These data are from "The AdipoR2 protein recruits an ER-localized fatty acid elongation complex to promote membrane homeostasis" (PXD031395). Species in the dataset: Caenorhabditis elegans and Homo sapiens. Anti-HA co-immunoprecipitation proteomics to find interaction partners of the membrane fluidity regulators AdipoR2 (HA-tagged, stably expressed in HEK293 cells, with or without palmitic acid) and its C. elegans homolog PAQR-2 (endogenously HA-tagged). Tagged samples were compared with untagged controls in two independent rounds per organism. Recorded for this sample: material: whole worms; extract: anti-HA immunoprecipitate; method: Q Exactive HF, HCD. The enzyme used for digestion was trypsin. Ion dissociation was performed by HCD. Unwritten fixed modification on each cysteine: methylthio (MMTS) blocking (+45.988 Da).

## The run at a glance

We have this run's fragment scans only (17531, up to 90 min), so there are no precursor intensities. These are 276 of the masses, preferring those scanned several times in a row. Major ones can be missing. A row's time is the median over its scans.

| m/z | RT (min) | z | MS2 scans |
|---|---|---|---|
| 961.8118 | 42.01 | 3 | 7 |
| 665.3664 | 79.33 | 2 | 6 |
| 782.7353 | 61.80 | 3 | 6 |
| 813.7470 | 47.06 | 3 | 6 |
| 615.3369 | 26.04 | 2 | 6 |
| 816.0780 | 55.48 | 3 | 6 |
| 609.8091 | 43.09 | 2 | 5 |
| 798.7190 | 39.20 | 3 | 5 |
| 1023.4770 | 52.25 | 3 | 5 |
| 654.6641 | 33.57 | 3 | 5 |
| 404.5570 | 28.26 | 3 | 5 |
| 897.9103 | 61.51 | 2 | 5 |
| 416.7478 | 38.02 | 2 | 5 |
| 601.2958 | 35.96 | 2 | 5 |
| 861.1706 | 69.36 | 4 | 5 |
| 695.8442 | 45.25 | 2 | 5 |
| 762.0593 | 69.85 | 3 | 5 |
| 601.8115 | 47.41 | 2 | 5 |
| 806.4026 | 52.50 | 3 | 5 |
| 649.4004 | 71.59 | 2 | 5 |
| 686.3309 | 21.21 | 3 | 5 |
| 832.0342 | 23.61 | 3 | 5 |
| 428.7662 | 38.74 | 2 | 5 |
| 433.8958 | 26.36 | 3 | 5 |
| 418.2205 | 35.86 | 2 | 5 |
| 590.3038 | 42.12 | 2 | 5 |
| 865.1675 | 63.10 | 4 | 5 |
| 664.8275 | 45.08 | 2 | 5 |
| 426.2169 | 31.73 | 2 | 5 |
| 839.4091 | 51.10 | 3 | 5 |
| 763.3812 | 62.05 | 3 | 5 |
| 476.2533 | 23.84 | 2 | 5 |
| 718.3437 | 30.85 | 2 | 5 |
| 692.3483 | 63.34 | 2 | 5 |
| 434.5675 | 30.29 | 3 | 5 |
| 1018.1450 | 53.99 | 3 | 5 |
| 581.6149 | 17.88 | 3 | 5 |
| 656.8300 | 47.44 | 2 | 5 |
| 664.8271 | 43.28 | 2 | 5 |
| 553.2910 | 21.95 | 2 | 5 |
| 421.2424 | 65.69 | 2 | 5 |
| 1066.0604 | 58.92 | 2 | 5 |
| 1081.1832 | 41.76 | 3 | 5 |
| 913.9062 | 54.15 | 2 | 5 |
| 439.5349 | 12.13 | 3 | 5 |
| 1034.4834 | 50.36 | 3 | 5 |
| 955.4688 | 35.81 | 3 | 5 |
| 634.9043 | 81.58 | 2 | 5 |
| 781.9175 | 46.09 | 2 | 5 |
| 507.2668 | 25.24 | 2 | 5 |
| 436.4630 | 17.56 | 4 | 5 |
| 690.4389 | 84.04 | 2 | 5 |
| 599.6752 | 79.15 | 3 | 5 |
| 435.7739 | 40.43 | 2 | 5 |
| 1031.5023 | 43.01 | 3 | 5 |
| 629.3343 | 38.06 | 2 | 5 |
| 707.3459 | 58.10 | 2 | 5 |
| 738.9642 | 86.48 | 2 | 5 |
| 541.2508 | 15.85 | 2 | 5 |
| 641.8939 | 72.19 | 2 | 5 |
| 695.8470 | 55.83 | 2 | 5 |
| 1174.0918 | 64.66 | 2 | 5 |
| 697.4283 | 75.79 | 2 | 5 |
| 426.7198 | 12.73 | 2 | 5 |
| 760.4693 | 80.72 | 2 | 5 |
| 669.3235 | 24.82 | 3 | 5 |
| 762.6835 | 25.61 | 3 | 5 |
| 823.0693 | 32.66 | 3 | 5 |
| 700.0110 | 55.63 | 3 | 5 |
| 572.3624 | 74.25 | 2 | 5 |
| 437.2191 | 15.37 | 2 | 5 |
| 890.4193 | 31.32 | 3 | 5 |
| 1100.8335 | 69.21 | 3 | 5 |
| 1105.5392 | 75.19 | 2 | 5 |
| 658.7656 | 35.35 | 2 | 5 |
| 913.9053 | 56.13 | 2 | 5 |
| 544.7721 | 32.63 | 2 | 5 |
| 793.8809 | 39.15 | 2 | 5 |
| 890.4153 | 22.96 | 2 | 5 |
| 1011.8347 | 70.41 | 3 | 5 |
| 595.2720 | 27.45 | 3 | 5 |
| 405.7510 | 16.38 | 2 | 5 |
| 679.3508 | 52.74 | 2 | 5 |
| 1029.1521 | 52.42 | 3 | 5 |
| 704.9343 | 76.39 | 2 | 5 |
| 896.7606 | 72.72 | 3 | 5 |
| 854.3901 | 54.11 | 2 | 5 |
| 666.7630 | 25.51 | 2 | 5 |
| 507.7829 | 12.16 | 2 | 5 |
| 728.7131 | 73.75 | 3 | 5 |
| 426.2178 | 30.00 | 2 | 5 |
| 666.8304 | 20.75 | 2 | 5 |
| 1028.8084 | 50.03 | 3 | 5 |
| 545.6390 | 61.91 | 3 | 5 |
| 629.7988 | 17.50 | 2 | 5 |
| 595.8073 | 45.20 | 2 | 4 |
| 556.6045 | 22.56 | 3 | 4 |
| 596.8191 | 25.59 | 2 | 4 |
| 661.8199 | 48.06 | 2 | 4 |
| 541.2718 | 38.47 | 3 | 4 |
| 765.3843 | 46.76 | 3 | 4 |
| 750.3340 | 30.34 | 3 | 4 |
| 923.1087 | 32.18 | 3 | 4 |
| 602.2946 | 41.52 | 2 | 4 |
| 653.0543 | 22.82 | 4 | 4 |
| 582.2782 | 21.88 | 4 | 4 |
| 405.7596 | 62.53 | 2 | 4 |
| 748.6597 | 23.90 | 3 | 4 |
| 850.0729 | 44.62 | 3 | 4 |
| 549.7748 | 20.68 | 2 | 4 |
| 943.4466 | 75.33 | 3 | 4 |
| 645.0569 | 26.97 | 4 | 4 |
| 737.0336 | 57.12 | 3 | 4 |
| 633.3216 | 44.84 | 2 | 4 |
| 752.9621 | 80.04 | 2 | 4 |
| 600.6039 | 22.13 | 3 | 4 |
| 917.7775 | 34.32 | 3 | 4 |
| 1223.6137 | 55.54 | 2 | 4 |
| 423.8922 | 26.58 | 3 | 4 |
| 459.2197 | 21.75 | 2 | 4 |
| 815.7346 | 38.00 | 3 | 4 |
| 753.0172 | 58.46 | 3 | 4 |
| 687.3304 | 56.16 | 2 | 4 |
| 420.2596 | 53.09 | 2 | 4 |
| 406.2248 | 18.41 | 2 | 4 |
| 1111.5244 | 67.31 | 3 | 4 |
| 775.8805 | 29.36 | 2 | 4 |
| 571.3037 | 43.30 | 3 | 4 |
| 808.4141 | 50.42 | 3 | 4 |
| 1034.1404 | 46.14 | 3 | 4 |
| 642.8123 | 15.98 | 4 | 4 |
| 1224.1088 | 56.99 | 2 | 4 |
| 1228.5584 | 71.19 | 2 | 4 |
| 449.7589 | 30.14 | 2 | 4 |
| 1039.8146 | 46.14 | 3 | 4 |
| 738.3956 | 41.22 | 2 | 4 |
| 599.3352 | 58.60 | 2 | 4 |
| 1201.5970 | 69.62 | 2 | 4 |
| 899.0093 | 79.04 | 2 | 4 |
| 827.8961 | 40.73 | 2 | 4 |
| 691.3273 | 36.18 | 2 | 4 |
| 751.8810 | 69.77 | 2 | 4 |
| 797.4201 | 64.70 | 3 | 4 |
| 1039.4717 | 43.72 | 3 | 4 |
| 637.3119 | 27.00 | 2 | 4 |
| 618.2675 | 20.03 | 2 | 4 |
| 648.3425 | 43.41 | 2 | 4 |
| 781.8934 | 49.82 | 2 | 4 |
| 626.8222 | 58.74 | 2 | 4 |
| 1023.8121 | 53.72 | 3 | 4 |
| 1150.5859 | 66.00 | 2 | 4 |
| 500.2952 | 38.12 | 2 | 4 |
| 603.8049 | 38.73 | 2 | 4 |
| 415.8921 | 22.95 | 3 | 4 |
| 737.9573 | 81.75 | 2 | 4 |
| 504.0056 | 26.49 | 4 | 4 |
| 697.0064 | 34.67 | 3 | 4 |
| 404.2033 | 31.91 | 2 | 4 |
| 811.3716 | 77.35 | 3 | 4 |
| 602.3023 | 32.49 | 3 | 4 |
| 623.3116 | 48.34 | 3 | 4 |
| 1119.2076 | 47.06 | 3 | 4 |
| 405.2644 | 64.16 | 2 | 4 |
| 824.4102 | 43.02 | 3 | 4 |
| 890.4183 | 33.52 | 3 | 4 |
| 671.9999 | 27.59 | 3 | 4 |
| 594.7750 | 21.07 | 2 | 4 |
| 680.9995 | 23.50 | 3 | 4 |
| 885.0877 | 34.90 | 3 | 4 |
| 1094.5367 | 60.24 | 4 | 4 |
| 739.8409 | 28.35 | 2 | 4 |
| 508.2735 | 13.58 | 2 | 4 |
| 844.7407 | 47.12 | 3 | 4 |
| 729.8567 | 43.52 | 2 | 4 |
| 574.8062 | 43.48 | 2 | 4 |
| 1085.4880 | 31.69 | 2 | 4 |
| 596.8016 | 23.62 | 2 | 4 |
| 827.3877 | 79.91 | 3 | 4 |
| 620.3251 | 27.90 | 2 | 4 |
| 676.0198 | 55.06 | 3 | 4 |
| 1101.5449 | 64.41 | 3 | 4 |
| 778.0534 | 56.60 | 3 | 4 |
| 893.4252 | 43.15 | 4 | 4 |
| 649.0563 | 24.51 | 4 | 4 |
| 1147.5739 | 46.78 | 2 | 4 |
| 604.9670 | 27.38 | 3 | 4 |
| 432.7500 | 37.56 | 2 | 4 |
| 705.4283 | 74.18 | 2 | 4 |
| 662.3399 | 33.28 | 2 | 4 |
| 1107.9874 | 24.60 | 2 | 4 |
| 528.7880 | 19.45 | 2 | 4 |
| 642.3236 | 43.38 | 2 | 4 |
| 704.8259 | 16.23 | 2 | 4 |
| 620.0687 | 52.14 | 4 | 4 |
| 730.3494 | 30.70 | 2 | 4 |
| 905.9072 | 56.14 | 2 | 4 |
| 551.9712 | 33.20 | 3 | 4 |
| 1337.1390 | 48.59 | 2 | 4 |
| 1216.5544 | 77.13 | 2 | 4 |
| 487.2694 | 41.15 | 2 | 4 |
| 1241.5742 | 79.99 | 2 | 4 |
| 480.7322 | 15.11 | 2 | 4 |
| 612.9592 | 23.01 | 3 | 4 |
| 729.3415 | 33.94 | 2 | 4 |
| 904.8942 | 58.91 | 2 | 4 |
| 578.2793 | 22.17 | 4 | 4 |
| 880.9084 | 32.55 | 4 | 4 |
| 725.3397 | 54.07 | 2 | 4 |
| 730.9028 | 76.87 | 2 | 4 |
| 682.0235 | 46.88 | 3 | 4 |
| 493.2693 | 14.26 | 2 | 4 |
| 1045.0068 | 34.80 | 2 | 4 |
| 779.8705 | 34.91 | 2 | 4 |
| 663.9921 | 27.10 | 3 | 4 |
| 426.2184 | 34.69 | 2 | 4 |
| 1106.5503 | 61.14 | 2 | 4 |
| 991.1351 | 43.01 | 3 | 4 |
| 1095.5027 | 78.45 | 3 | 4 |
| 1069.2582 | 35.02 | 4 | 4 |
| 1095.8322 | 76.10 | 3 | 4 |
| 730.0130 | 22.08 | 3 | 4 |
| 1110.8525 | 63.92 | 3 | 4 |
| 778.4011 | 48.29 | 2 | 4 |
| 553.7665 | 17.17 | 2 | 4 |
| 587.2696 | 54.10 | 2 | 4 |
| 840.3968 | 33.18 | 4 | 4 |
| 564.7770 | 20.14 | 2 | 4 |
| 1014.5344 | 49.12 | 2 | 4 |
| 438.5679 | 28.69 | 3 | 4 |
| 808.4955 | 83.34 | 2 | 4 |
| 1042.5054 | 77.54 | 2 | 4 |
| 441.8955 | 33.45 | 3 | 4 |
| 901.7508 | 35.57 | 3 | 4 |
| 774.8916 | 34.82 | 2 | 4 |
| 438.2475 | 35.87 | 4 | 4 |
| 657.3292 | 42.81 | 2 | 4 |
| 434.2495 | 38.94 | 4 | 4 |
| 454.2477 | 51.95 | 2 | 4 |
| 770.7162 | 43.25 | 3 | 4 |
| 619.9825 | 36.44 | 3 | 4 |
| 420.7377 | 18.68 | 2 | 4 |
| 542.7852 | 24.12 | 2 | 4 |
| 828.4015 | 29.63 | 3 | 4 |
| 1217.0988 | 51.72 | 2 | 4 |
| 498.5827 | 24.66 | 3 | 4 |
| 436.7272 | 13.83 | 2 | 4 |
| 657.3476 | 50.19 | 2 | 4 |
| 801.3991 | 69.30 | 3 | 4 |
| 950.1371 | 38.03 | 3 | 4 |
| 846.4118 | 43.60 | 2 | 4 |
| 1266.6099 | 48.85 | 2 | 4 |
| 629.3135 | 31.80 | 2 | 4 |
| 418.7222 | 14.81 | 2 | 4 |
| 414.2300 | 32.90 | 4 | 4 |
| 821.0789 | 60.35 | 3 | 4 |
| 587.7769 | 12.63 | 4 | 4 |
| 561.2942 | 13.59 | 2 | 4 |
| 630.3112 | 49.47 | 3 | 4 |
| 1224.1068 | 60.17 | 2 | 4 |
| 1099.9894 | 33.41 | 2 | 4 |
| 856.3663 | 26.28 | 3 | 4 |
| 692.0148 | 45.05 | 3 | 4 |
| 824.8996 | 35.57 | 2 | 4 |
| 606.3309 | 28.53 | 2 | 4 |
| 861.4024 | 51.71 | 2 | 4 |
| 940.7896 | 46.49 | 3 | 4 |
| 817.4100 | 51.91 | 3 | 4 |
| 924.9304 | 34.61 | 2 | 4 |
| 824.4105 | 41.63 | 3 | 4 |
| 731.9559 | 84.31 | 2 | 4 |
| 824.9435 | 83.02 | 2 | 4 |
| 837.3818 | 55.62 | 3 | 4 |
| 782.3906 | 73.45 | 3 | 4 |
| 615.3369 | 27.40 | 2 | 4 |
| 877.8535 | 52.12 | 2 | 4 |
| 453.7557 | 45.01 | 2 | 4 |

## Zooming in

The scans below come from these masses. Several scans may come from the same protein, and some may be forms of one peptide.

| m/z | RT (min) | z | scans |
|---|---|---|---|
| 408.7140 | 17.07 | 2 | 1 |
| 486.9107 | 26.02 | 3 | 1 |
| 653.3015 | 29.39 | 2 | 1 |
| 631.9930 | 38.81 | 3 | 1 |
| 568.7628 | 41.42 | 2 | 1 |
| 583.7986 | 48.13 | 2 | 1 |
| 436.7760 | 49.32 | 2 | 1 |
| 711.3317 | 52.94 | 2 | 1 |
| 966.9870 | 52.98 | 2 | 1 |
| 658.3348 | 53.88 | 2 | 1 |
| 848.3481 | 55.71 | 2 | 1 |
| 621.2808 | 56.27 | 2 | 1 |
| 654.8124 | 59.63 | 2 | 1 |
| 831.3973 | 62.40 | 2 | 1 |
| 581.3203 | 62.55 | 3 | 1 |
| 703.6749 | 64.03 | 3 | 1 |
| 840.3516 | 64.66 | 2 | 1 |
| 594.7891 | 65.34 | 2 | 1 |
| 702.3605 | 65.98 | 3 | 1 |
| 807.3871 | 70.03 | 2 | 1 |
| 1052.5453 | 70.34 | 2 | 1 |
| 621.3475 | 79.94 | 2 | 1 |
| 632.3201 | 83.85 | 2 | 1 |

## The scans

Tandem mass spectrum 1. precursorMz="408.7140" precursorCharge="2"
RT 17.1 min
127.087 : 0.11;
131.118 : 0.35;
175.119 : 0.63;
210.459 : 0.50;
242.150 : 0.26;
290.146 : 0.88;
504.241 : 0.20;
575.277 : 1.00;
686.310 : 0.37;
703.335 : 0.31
Suggested sequence: LQAVDDR
Confidence: toss-up
Could also be: IQAVDDR - toss-up
Fragment matches (first sequence): 175.119 is y1; 242.150 is b2; 290.146 is y2; 504.241 is y4; 575.277 is y5; 686.310 is y6-NH3; 703.335 is y6

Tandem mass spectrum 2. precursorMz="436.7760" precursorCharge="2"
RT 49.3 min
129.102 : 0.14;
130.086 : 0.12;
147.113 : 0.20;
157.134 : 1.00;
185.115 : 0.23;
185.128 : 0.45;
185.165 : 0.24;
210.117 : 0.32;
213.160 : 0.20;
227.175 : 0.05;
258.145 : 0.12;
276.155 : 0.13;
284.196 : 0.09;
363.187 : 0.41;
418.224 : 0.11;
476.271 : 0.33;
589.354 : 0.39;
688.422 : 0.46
Suggested sequence: ALVLLSEK
Confidence: near certain
Fragment matches: 129.102 is y1-H2O; 130.086 is y1-NH3; 147.113 is y1; 157.134 is a2; 185.128 is b2; 185.165 is internal LV-CO; 213.160 is internal LV; 227.175 is internal LL; 258.145 is y2-H2O; 276.155 is y2; 284.196 is b3; 363.187 is y3; 476.271 is y4; 589.354 is y5; 688.422 is y6

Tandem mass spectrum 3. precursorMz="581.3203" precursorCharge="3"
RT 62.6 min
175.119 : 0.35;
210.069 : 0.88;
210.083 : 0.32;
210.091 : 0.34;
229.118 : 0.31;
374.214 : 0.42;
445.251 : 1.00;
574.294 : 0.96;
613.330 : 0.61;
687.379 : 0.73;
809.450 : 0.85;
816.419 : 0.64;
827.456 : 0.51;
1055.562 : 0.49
Suggested sequence: VRIDEITVELEAAQR
Confidence: near certain
Fragment matches: 175.119 is y1; 229.118 is internal ID; 374.214 is y3; 445.251 is y4; 574.294 is y5; 613.330 is b5; 687.379 is y6; 809.450 is b7-H2O; 816.419 is y7; 827.456 is b7

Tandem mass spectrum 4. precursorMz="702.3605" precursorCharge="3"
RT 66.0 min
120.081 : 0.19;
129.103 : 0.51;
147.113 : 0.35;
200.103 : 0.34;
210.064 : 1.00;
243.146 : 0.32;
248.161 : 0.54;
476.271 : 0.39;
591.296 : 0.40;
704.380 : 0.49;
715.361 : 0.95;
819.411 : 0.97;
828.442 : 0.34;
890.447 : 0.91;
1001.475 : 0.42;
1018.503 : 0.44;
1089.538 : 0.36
Suggested sequence: NKLETELSTAQADLDEVTK
Confidence: near certain
Fragment matches: 129.103 is y1-H2O; 147.113 is y1; 200.103 is internal AQ; 243.146 is b2; 248.161 is y2; 476.271 is y4; 591.296 is y5; 704.380 is y6; 715.361 is b6; 819.411 is y7; 828.442 is b7; 890.447 is y8; 1001.475 is y9-NH3; 1018.503 is y9; 1089.538 is y10

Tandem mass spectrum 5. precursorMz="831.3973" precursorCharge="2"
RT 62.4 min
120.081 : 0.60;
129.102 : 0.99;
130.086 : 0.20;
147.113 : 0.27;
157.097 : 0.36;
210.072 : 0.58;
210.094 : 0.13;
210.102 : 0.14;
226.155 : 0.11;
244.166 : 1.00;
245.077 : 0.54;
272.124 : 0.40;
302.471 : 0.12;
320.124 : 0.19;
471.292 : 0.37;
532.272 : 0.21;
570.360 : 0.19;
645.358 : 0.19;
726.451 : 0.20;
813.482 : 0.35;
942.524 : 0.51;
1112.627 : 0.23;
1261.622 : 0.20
Suggested sequence: GVDECGIESGVVGGIPK
Confidence: near certain
Fragment matches: 129.102 is a2; 130.086 is y1-NH3; 147.113 is y1; 157.097 is b2; 226.155 is y2-H2O; 244.166 is y2; 245.077 is internal DE; 272.124 is b3; 471.292 is y5; 570.360 is y6; 726.451 is y8; 813.482 is y9; 942.524 is y10; 1112.627 is y12; 1261.622 is y13

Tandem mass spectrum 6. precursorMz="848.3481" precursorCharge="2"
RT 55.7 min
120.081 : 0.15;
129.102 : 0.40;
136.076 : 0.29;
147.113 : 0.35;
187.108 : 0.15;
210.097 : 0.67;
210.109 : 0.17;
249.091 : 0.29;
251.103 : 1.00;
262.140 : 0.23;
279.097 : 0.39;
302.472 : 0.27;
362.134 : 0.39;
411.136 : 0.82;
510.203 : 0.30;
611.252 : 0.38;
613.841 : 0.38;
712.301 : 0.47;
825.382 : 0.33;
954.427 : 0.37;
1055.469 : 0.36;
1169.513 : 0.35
Suggested sequence: DYTM(+15.99)NTELTTVCDK
Confidence: near certain
Fragment matches: 129.102 is y1-H2O; 136.076 is imm Y; 147.113 is y1; 249.091 is internal TM(+15.99); 251.103 is a2; 262.140 is y2; 279.097 is b2; 362.134 is b3-H2O; 411.136 is y3; 510.203 is y4; 611.252 is y5; 712.301 is y6; 825.382 is y7; 954.427 is y8; 1055.469 is y9; 1169.513 is y10

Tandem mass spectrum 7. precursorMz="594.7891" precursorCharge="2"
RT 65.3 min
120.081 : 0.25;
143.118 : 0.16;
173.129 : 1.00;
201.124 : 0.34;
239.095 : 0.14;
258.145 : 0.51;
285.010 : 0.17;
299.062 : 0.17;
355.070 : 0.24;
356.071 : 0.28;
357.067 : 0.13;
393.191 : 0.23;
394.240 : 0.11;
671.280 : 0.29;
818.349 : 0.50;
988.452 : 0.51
Suggested sequence: SLGLFYDMSR
Confidence: near certain
Fragment matches: 120.081 is imm F; 173.129 is a2; 201.124 is b2; 258.145 is b3; 393.191 is y3; 671.280 is y5; 818.349 is y6; 988.452 is y8

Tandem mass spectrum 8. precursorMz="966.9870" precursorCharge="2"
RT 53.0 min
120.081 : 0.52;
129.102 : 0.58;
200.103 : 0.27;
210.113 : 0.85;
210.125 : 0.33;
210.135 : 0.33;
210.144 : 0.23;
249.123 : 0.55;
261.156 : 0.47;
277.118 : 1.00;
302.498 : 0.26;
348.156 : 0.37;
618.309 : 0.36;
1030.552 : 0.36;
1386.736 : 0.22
Suggested sequence: FEAQANELANKVEDLNK
Confidence: very likely
Fragment matches: 120.081 is imm F; 129.102 is y1-H2O; 200.103 is internal AQ; 249.123 is a2; 261.156 is y2; 277.118 is b2; 348.156 is b3; 618.309 is y5; 1030.552 is y9

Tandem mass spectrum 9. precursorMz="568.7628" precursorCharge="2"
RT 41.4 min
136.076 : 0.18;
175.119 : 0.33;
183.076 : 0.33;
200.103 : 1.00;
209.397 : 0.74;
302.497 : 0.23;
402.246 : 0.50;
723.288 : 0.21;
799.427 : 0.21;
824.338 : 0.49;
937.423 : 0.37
Suggested sequence: AQITCGN(+0.98)GGIR
Confidence: near certain
Fragment matches: 175.119 is y1; 183.076 is b2-NH3; 200.103 is b2; 402.246 is y4; 723.288 is y7; 824.338 is y8; 937.423 is y9

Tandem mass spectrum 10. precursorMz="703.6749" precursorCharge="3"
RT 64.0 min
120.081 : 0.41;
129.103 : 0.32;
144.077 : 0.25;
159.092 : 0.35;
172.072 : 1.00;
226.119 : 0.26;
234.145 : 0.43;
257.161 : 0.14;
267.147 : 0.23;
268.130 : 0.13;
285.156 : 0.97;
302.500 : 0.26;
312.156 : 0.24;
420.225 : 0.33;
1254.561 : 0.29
Suggested sequence: NGLISELQFDKEDAEWSK
Confidence: very likely
Fragment matches: 120.081 is imm F; 129.103 is y1-H2O; 144.077 is a2; 159.092 is imm W; 172.072 is b2; 234.145 is y2; 257.161 is a3; 267.147 is b3-H2O; 268.130 is b3-NH3; 285.156 is b3; 420.225 is y3; 1254.561 is y10

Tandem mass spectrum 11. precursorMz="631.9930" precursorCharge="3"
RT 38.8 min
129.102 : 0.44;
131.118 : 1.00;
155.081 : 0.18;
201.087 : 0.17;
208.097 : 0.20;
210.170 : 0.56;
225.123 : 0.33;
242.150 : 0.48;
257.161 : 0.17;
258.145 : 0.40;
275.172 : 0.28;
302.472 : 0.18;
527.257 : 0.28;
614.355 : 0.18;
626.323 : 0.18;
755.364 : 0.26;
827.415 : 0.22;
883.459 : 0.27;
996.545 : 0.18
Suggested sequence: LQAENNDLLKEVHDQK
Confidence: very likely
Fragment matches: 129.102 is y1-H2O; 201.087 is internal AE; 225.123 is b2-NH3; 242.150 is b2; 257.161 is y2-H2O; 258.145 is y2-NH3; 275.172 is y2; 527.257 is y4; 626.323 is y5; 755.364 is y6; 883.459 is y7; 996.545 is y8

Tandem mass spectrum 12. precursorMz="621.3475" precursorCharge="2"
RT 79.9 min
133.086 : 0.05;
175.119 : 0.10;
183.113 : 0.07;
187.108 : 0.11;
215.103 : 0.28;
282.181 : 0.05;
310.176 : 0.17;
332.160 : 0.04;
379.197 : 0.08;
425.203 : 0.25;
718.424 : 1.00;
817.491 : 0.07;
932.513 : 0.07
Suggested sequence: (-17.03)-QVVDVPSFIVR
Confidence: very likely
Fragment matches: 175.119 is y1; 183.113 is a2; 187.108 is internal VD-CO; 215.103 is internal VD; 282.181 is a3; 310.176 is b3; 332.160 is internal PSF; 425.203 is b4; 718.424 is y6; 817.491 is y7; 932.513 is y8

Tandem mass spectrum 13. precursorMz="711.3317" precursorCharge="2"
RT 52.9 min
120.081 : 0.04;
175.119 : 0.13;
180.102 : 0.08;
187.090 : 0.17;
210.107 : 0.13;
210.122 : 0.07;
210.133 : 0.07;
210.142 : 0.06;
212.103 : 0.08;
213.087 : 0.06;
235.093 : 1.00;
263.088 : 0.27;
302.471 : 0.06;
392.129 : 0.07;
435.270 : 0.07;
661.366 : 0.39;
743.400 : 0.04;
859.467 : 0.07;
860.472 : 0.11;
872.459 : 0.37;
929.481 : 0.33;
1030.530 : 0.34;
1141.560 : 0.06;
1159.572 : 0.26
Suggested sequence: CIETGPNPEFIR
Confidence: near certain
Fragment matches: 120.081 is imm F; 175.119 is y1; 212.103 is internal PN; 235.093 is a2; 263.088 is b2; 392.129 is b3; 435.270 is y3; 661.366 is y5; 872.459 is y7; 929.481 is y8; 1030.530 is y9; 1141.560 is y10-H2O; 1159.572 is y10

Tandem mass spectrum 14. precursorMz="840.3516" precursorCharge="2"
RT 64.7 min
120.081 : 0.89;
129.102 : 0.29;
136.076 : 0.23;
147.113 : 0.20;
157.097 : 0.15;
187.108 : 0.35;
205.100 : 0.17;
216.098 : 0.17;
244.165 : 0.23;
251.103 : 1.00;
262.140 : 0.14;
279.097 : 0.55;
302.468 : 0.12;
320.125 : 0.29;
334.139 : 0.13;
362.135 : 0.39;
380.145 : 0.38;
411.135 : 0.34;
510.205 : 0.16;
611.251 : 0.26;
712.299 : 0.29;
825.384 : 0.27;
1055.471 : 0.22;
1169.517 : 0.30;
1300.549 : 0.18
Compared with scan 6, the neutral mass is about 15.99 Da lighter. Shared peaks include scan 6's y2, y3, y4, y5, y6, y7, y9 and y10.
Suggested sequence: DYTMNTELTTVCDK
Confidence: near certain
Fragment matches: 129.102 is y1-H2O; 136.076 is imm Y; 147.113 is y1; 216.098 is internal NT; 251.103 is a2; 262.140 is y2; 279.097 is b2; 362.135 is b3-H2O; 380.145 is b3; 411.135 is y3; 510.205 is y4; 611.251 is y5; 712.299 is y6; 825.384 is y7; 1055.471 is y9; 1169.517 is y10; 1300.549 is y11

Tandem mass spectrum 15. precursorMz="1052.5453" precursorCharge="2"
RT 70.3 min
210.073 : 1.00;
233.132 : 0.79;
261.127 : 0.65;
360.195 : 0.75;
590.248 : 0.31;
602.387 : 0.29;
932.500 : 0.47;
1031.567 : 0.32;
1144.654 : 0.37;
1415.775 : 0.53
Suggested sequence: M(+15.99)LVDDVGDVIVTNDGATILK
Confidence: very likely
Fragment matches: 233.132 is a2; 261.127 is b2; 360.195 is b3; 590.248 is b5; 602.387 is y6; 932.500 is y9; 1031.567 is y10; 1144.654 is y11; 1415.775 is y14

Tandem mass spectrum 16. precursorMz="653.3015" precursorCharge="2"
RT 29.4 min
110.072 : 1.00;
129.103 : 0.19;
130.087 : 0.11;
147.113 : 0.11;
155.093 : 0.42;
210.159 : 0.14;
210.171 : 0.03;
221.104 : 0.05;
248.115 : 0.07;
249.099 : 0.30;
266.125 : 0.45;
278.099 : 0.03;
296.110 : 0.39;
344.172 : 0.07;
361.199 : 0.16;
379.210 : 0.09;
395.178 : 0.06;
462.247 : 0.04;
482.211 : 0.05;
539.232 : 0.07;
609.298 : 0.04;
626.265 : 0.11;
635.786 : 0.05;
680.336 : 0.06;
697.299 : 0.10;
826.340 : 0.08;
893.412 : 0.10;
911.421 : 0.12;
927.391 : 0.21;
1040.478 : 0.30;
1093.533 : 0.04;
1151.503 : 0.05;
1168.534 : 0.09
Suggested sequence: HQLTEASGSVCK
Confidence: near certain
Fragment matches: 110.072 is imm H; 129.103 is y1-H2O; 130.087 is y1-NH3; 147.113 is y1; 248.115 is b2-H2O; 249.099 is b2-NH3; 266.125 is b2; 278.099 is y2-H2O; 296.110 is y2; 361.199 is b3-H2O; 379.210 is b3; 395.178 is y3; 462.247 is b4-H2O; 482.211 is y4; 539.232 is y5; 609.298 is b5; 626.265 is y6; 680.336 is b6; 697.299 is y7; 826.340 is y8; 893.412 is b9-H2O; 911.421 is b9; 927.391 is y9; 1040.478 is y10; 1151.503 is y11-NH3; 1168.534 is y11

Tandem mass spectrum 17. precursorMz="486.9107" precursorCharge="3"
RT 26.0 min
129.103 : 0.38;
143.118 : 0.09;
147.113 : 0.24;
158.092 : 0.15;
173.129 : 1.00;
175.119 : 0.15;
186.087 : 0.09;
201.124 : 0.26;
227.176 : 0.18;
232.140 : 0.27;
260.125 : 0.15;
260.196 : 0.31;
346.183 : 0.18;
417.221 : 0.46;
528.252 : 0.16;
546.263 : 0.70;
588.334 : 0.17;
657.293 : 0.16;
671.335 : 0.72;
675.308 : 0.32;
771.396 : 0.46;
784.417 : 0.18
Suggested sequence: KQAEVDLEEANGR
Confidence: near certain
Fragment matches: 158.092 is y1-NH3; 175.119 is y1; 186.087 is internal AN; 232.140 is y2; 346.183 is y3; 417.221 is y4; 528.252 is y5-H2O; 546.263 is y5; 657.293 is y6-H2O; 671.335 is b6; 675.308 is y6; 784.417 is b7

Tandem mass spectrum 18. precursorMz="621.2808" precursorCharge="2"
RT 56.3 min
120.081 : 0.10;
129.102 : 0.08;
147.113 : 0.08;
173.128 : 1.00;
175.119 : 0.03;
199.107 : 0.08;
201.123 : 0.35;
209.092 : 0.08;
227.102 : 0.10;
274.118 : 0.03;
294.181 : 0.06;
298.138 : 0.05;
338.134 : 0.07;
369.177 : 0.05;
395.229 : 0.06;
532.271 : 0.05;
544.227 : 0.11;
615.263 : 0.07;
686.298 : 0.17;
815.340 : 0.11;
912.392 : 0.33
Suggested sequence: SLEPEAACTFK
Confidence: near certain
Fragment matches: 120.081 is imm F; 129.102 is y1-H2O; 147.113 is y1; 173.128 is a2; 199.107 is internal EP-CO; 201.123 is b2; 209.092 is internal EP-H2O; 227.102 is internal EP; 294.181 is y2; 298.138 is internal PEA; 369.177 is internal PEAA; 395.229 is y3; 544.227 is y4; 615.263 is y5; 686.298 is y6; 815.340 is y7; 912.392 is y8

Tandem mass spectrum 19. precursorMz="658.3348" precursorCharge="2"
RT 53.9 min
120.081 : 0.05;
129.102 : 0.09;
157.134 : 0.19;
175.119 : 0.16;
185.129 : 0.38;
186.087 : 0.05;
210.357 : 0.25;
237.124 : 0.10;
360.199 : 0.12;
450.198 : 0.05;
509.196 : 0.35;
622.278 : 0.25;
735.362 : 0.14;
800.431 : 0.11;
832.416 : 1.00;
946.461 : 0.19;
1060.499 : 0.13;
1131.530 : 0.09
Suggested sequence: LAANNPLLCGQR
Confidence: near certain
Fragment matches: 157.134 is a2; 175.119 is y1; 185.129 is b2; 186.087 is internal AN; 360.199 is y3; 509.196 is y4; 622.278 is y5; 735.362 is y6; 832.416 is y7; 946.461 is y8; 1060.499 is y9; 1131.530 is y10

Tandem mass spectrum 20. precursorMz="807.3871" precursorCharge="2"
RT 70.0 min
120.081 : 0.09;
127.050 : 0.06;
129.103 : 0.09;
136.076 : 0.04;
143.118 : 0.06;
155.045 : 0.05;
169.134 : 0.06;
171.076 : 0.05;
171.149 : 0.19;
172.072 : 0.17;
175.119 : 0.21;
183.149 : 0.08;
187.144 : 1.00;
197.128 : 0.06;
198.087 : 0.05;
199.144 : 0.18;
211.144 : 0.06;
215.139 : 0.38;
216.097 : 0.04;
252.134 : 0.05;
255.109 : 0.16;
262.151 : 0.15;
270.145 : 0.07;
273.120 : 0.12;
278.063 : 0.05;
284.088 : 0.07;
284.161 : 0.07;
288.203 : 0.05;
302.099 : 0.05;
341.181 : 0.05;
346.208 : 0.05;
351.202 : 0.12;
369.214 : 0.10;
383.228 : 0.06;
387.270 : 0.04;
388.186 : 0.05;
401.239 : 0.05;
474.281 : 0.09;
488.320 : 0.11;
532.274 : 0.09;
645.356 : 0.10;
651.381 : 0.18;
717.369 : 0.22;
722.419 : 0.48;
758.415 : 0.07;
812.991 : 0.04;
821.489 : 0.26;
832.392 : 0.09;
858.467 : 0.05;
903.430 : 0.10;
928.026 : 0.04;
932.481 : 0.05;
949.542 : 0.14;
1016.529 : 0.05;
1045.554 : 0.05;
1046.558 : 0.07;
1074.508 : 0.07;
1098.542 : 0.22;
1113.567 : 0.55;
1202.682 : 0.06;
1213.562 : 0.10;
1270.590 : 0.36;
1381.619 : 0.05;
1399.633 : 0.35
Suggested sequence: TLEGDCQVAYTVIR
Confidence: near certain
Fragment matches: 136.076 is imm Y; 175.119 is y1; 187.144 is a2; 197.128 is b2-H2O; 215.139 is b2; 278.063 is internal CQ; 284.088 is internal EGD-H2O; 288.203 is y2; 302.099 is internal EGD; 387.270 is y3; 488.320 is y4; 651.381 is y5; 722.419 is y6; 821.489 is y7; 949.542 is y8; 1098.542 is y9; 1213.562 is y10; 1270.590 is y11; 1381.619 is y12-H2O; 1399.633 is y12

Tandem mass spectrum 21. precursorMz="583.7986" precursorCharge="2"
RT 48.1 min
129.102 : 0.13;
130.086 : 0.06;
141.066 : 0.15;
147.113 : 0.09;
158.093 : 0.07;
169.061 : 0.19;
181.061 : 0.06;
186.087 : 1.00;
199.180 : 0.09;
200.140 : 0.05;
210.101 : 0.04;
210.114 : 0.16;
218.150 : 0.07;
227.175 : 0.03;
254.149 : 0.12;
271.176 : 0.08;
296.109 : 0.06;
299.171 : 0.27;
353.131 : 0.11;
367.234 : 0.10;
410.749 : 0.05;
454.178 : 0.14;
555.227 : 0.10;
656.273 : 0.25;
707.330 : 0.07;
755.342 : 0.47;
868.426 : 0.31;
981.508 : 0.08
Suggested sequence: ANIIVTTTGCK
Confidence: near certain
Fragment matches: 129.102 is y1-H2O; 130.086 is y1-NH3; 147.113 is y1; 158.093 is a2; 169.061 is b2-NH3; 186.087 is b2; 199.180 is internal II-CO; 227.175 is internal II; 271.176 is a3; 296.109 is y2; 299.171 is b3; 353.131 is y3; 454.178 is y4; 555.227 is y5; 656.273 is y6; 755.342 is y7; 868.426 is y8; 981.508 is y9

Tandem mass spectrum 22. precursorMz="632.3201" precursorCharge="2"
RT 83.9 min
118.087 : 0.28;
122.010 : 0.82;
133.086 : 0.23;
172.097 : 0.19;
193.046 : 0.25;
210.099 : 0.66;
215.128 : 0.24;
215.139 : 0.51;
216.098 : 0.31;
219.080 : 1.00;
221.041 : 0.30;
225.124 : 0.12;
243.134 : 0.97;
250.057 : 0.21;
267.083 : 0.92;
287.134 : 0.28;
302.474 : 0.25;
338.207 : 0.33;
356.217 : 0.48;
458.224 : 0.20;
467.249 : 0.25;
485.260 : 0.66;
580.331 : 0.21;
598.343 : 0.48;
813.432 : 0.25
Suggested sequence: ELIEIISGAACV
Confidence: near certain
Fragment matches: 118.087 is y1; 193.046 is internal AC-CO; 215.139 is a2; 216.098 is internal SGA; 221.041 is internal AC; 225.124 is b2-H2O; 243.134 is b2; 267.083 is y2; 287.134 is internal SGAA; 338.207 is b3-H2O; 356.217 is b3; 467.249 is b4-H2O; 485.260 is b4; 580.331 is b5-H2O; 598.343 is b5

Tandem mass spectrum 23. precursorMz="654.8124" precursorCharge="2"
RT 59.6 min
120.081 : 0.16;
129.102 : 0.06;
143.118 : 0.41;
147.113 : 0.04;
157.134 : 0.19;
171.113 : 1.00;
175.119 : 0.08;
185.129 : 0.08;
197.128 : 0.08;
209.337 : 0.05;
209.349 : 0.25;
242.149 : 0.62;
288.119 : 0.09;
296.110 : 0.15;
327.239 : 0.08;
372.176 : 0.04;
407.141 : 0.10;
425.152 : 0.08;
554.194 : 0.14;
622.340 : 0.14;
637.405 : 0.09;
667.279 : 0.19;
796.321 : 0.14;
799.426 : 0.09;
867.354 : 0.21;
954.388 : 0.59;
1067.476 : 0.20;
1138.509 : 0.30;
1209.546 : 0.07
Suggested sequence: VAALSAELEECK
Confidence: near certain
Fragment matches: 129.102 is y1-H2O; 143.118 is a2; 147.113 is y1; 157.134 is internal AL-CO; 171.113 is b2; 185.129 is internal AL; 242.149 is b3; 288.119 is internal SAE; 296.110 is y2; 372.176 is internal ELE; 407.141 is y3-H2O; 425.152 is y3; 554.194 is y4; 667.279 is y5; 796.321 is y6; 867.354 is y7; 954.388 is y8; 1067.476 is y9; 1138.509 is y10; 1209.546 is y11

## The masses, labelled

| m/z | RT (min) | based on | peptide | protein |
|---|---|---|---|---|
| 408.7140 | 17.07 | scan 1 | LQAVDDR (I or L uncertain) | vit-2 (or a close relative) |
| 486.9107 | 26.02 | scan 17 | KQAEVDLEEANGR | unc-15 |
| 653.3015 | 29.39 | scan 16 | HQLTEASGSVCK | vit-2 |
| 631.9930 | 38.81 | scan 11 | LQAENNDLLKEVHDQK | unc-15 |
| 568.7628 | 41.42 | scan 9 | AQITCGN(+0.98)GGIR | irg-7 |
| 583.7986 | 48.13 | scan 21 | ANIIVTTTGCK | ahcy-1 |
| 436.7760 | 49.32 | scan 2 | ALVLLSEK | hsp-60 |
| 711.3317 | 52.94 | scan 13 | CIETGPNPEFIR | irg-7 |
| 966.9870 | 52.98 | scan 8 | FEAQANELANKVEDLNK | unc-15 |
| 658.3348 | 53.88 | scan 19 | LAANNPLLCGQR | vha-13 |
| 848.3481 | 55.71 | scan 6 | DYTM(+15.99)NTELTTVCDK | vit-2 |
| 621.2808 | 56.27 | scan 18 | SLEPEAACTFK | irg-7 |
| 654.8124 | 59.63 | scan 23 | VAALSAELEECK | unc-15 |
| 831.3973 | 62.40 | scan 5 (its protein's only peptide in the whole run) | GVDECGIESGVVGGIPK | cpr-6 (rests on one peptide) |
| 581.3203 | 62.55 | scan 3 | VRIDEITVELEAAQR | unc-15 |
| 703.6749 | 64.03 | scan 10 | NGLISELQFDKEDAEWSK | vit-2 |
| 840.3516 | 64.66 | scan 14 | DYTMNTELTTVCDK | vit-2 |
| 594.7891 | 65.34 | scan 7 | SLGLFYDMSR | irg-7 |
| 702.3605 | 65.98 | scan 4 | NKLETELSTAQADLDEVTK | unc-15 |
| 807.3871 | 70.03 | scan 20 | TLEGDCQVAYTVIR | vit-2 (or a close relative) |
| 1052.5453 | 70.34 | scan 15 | M(+15.99)LVDDVGDVIVTNDGATILK | cct-1 |
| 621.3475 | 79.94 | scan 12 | (-17.03)-QVVDVPSFIVR | rps-9 |
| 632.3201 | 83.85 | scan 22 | ELIEIISGAACV | F-ATPase gamma subunit (Q95XJ0) |

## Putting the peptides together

- Scans 1, 6, 10, 14, 16 and 20: 5 peptides of Vitellogenin-2 (vit-2, P05690, Caenorhabditis elegans). These scans cover residues 60-66, 117-134, 180-193, 1089-1102 and 1300-1311 of its 1613 residues. 2 of the peptides could also come from a close relative.
- Scans 3, 4, 8, 11, 17 and 23: 6 peptides of Paramyosin (unc-15, P10567, Caenorhabditis elegans). These scans cover residues 179-195, 207-222, 385-399, 606-617, 628-640 and 656-674 of its 872 residues.
- Scans 7, 9, 13 and 18: 4 peptides of Protein irg-7 (irg-7, A0A131MBU3, Caenorhabditis elegans). These scans cover residues 691-701, 900-911, 1034-1043 and 1477-1487 of its 2217 residues.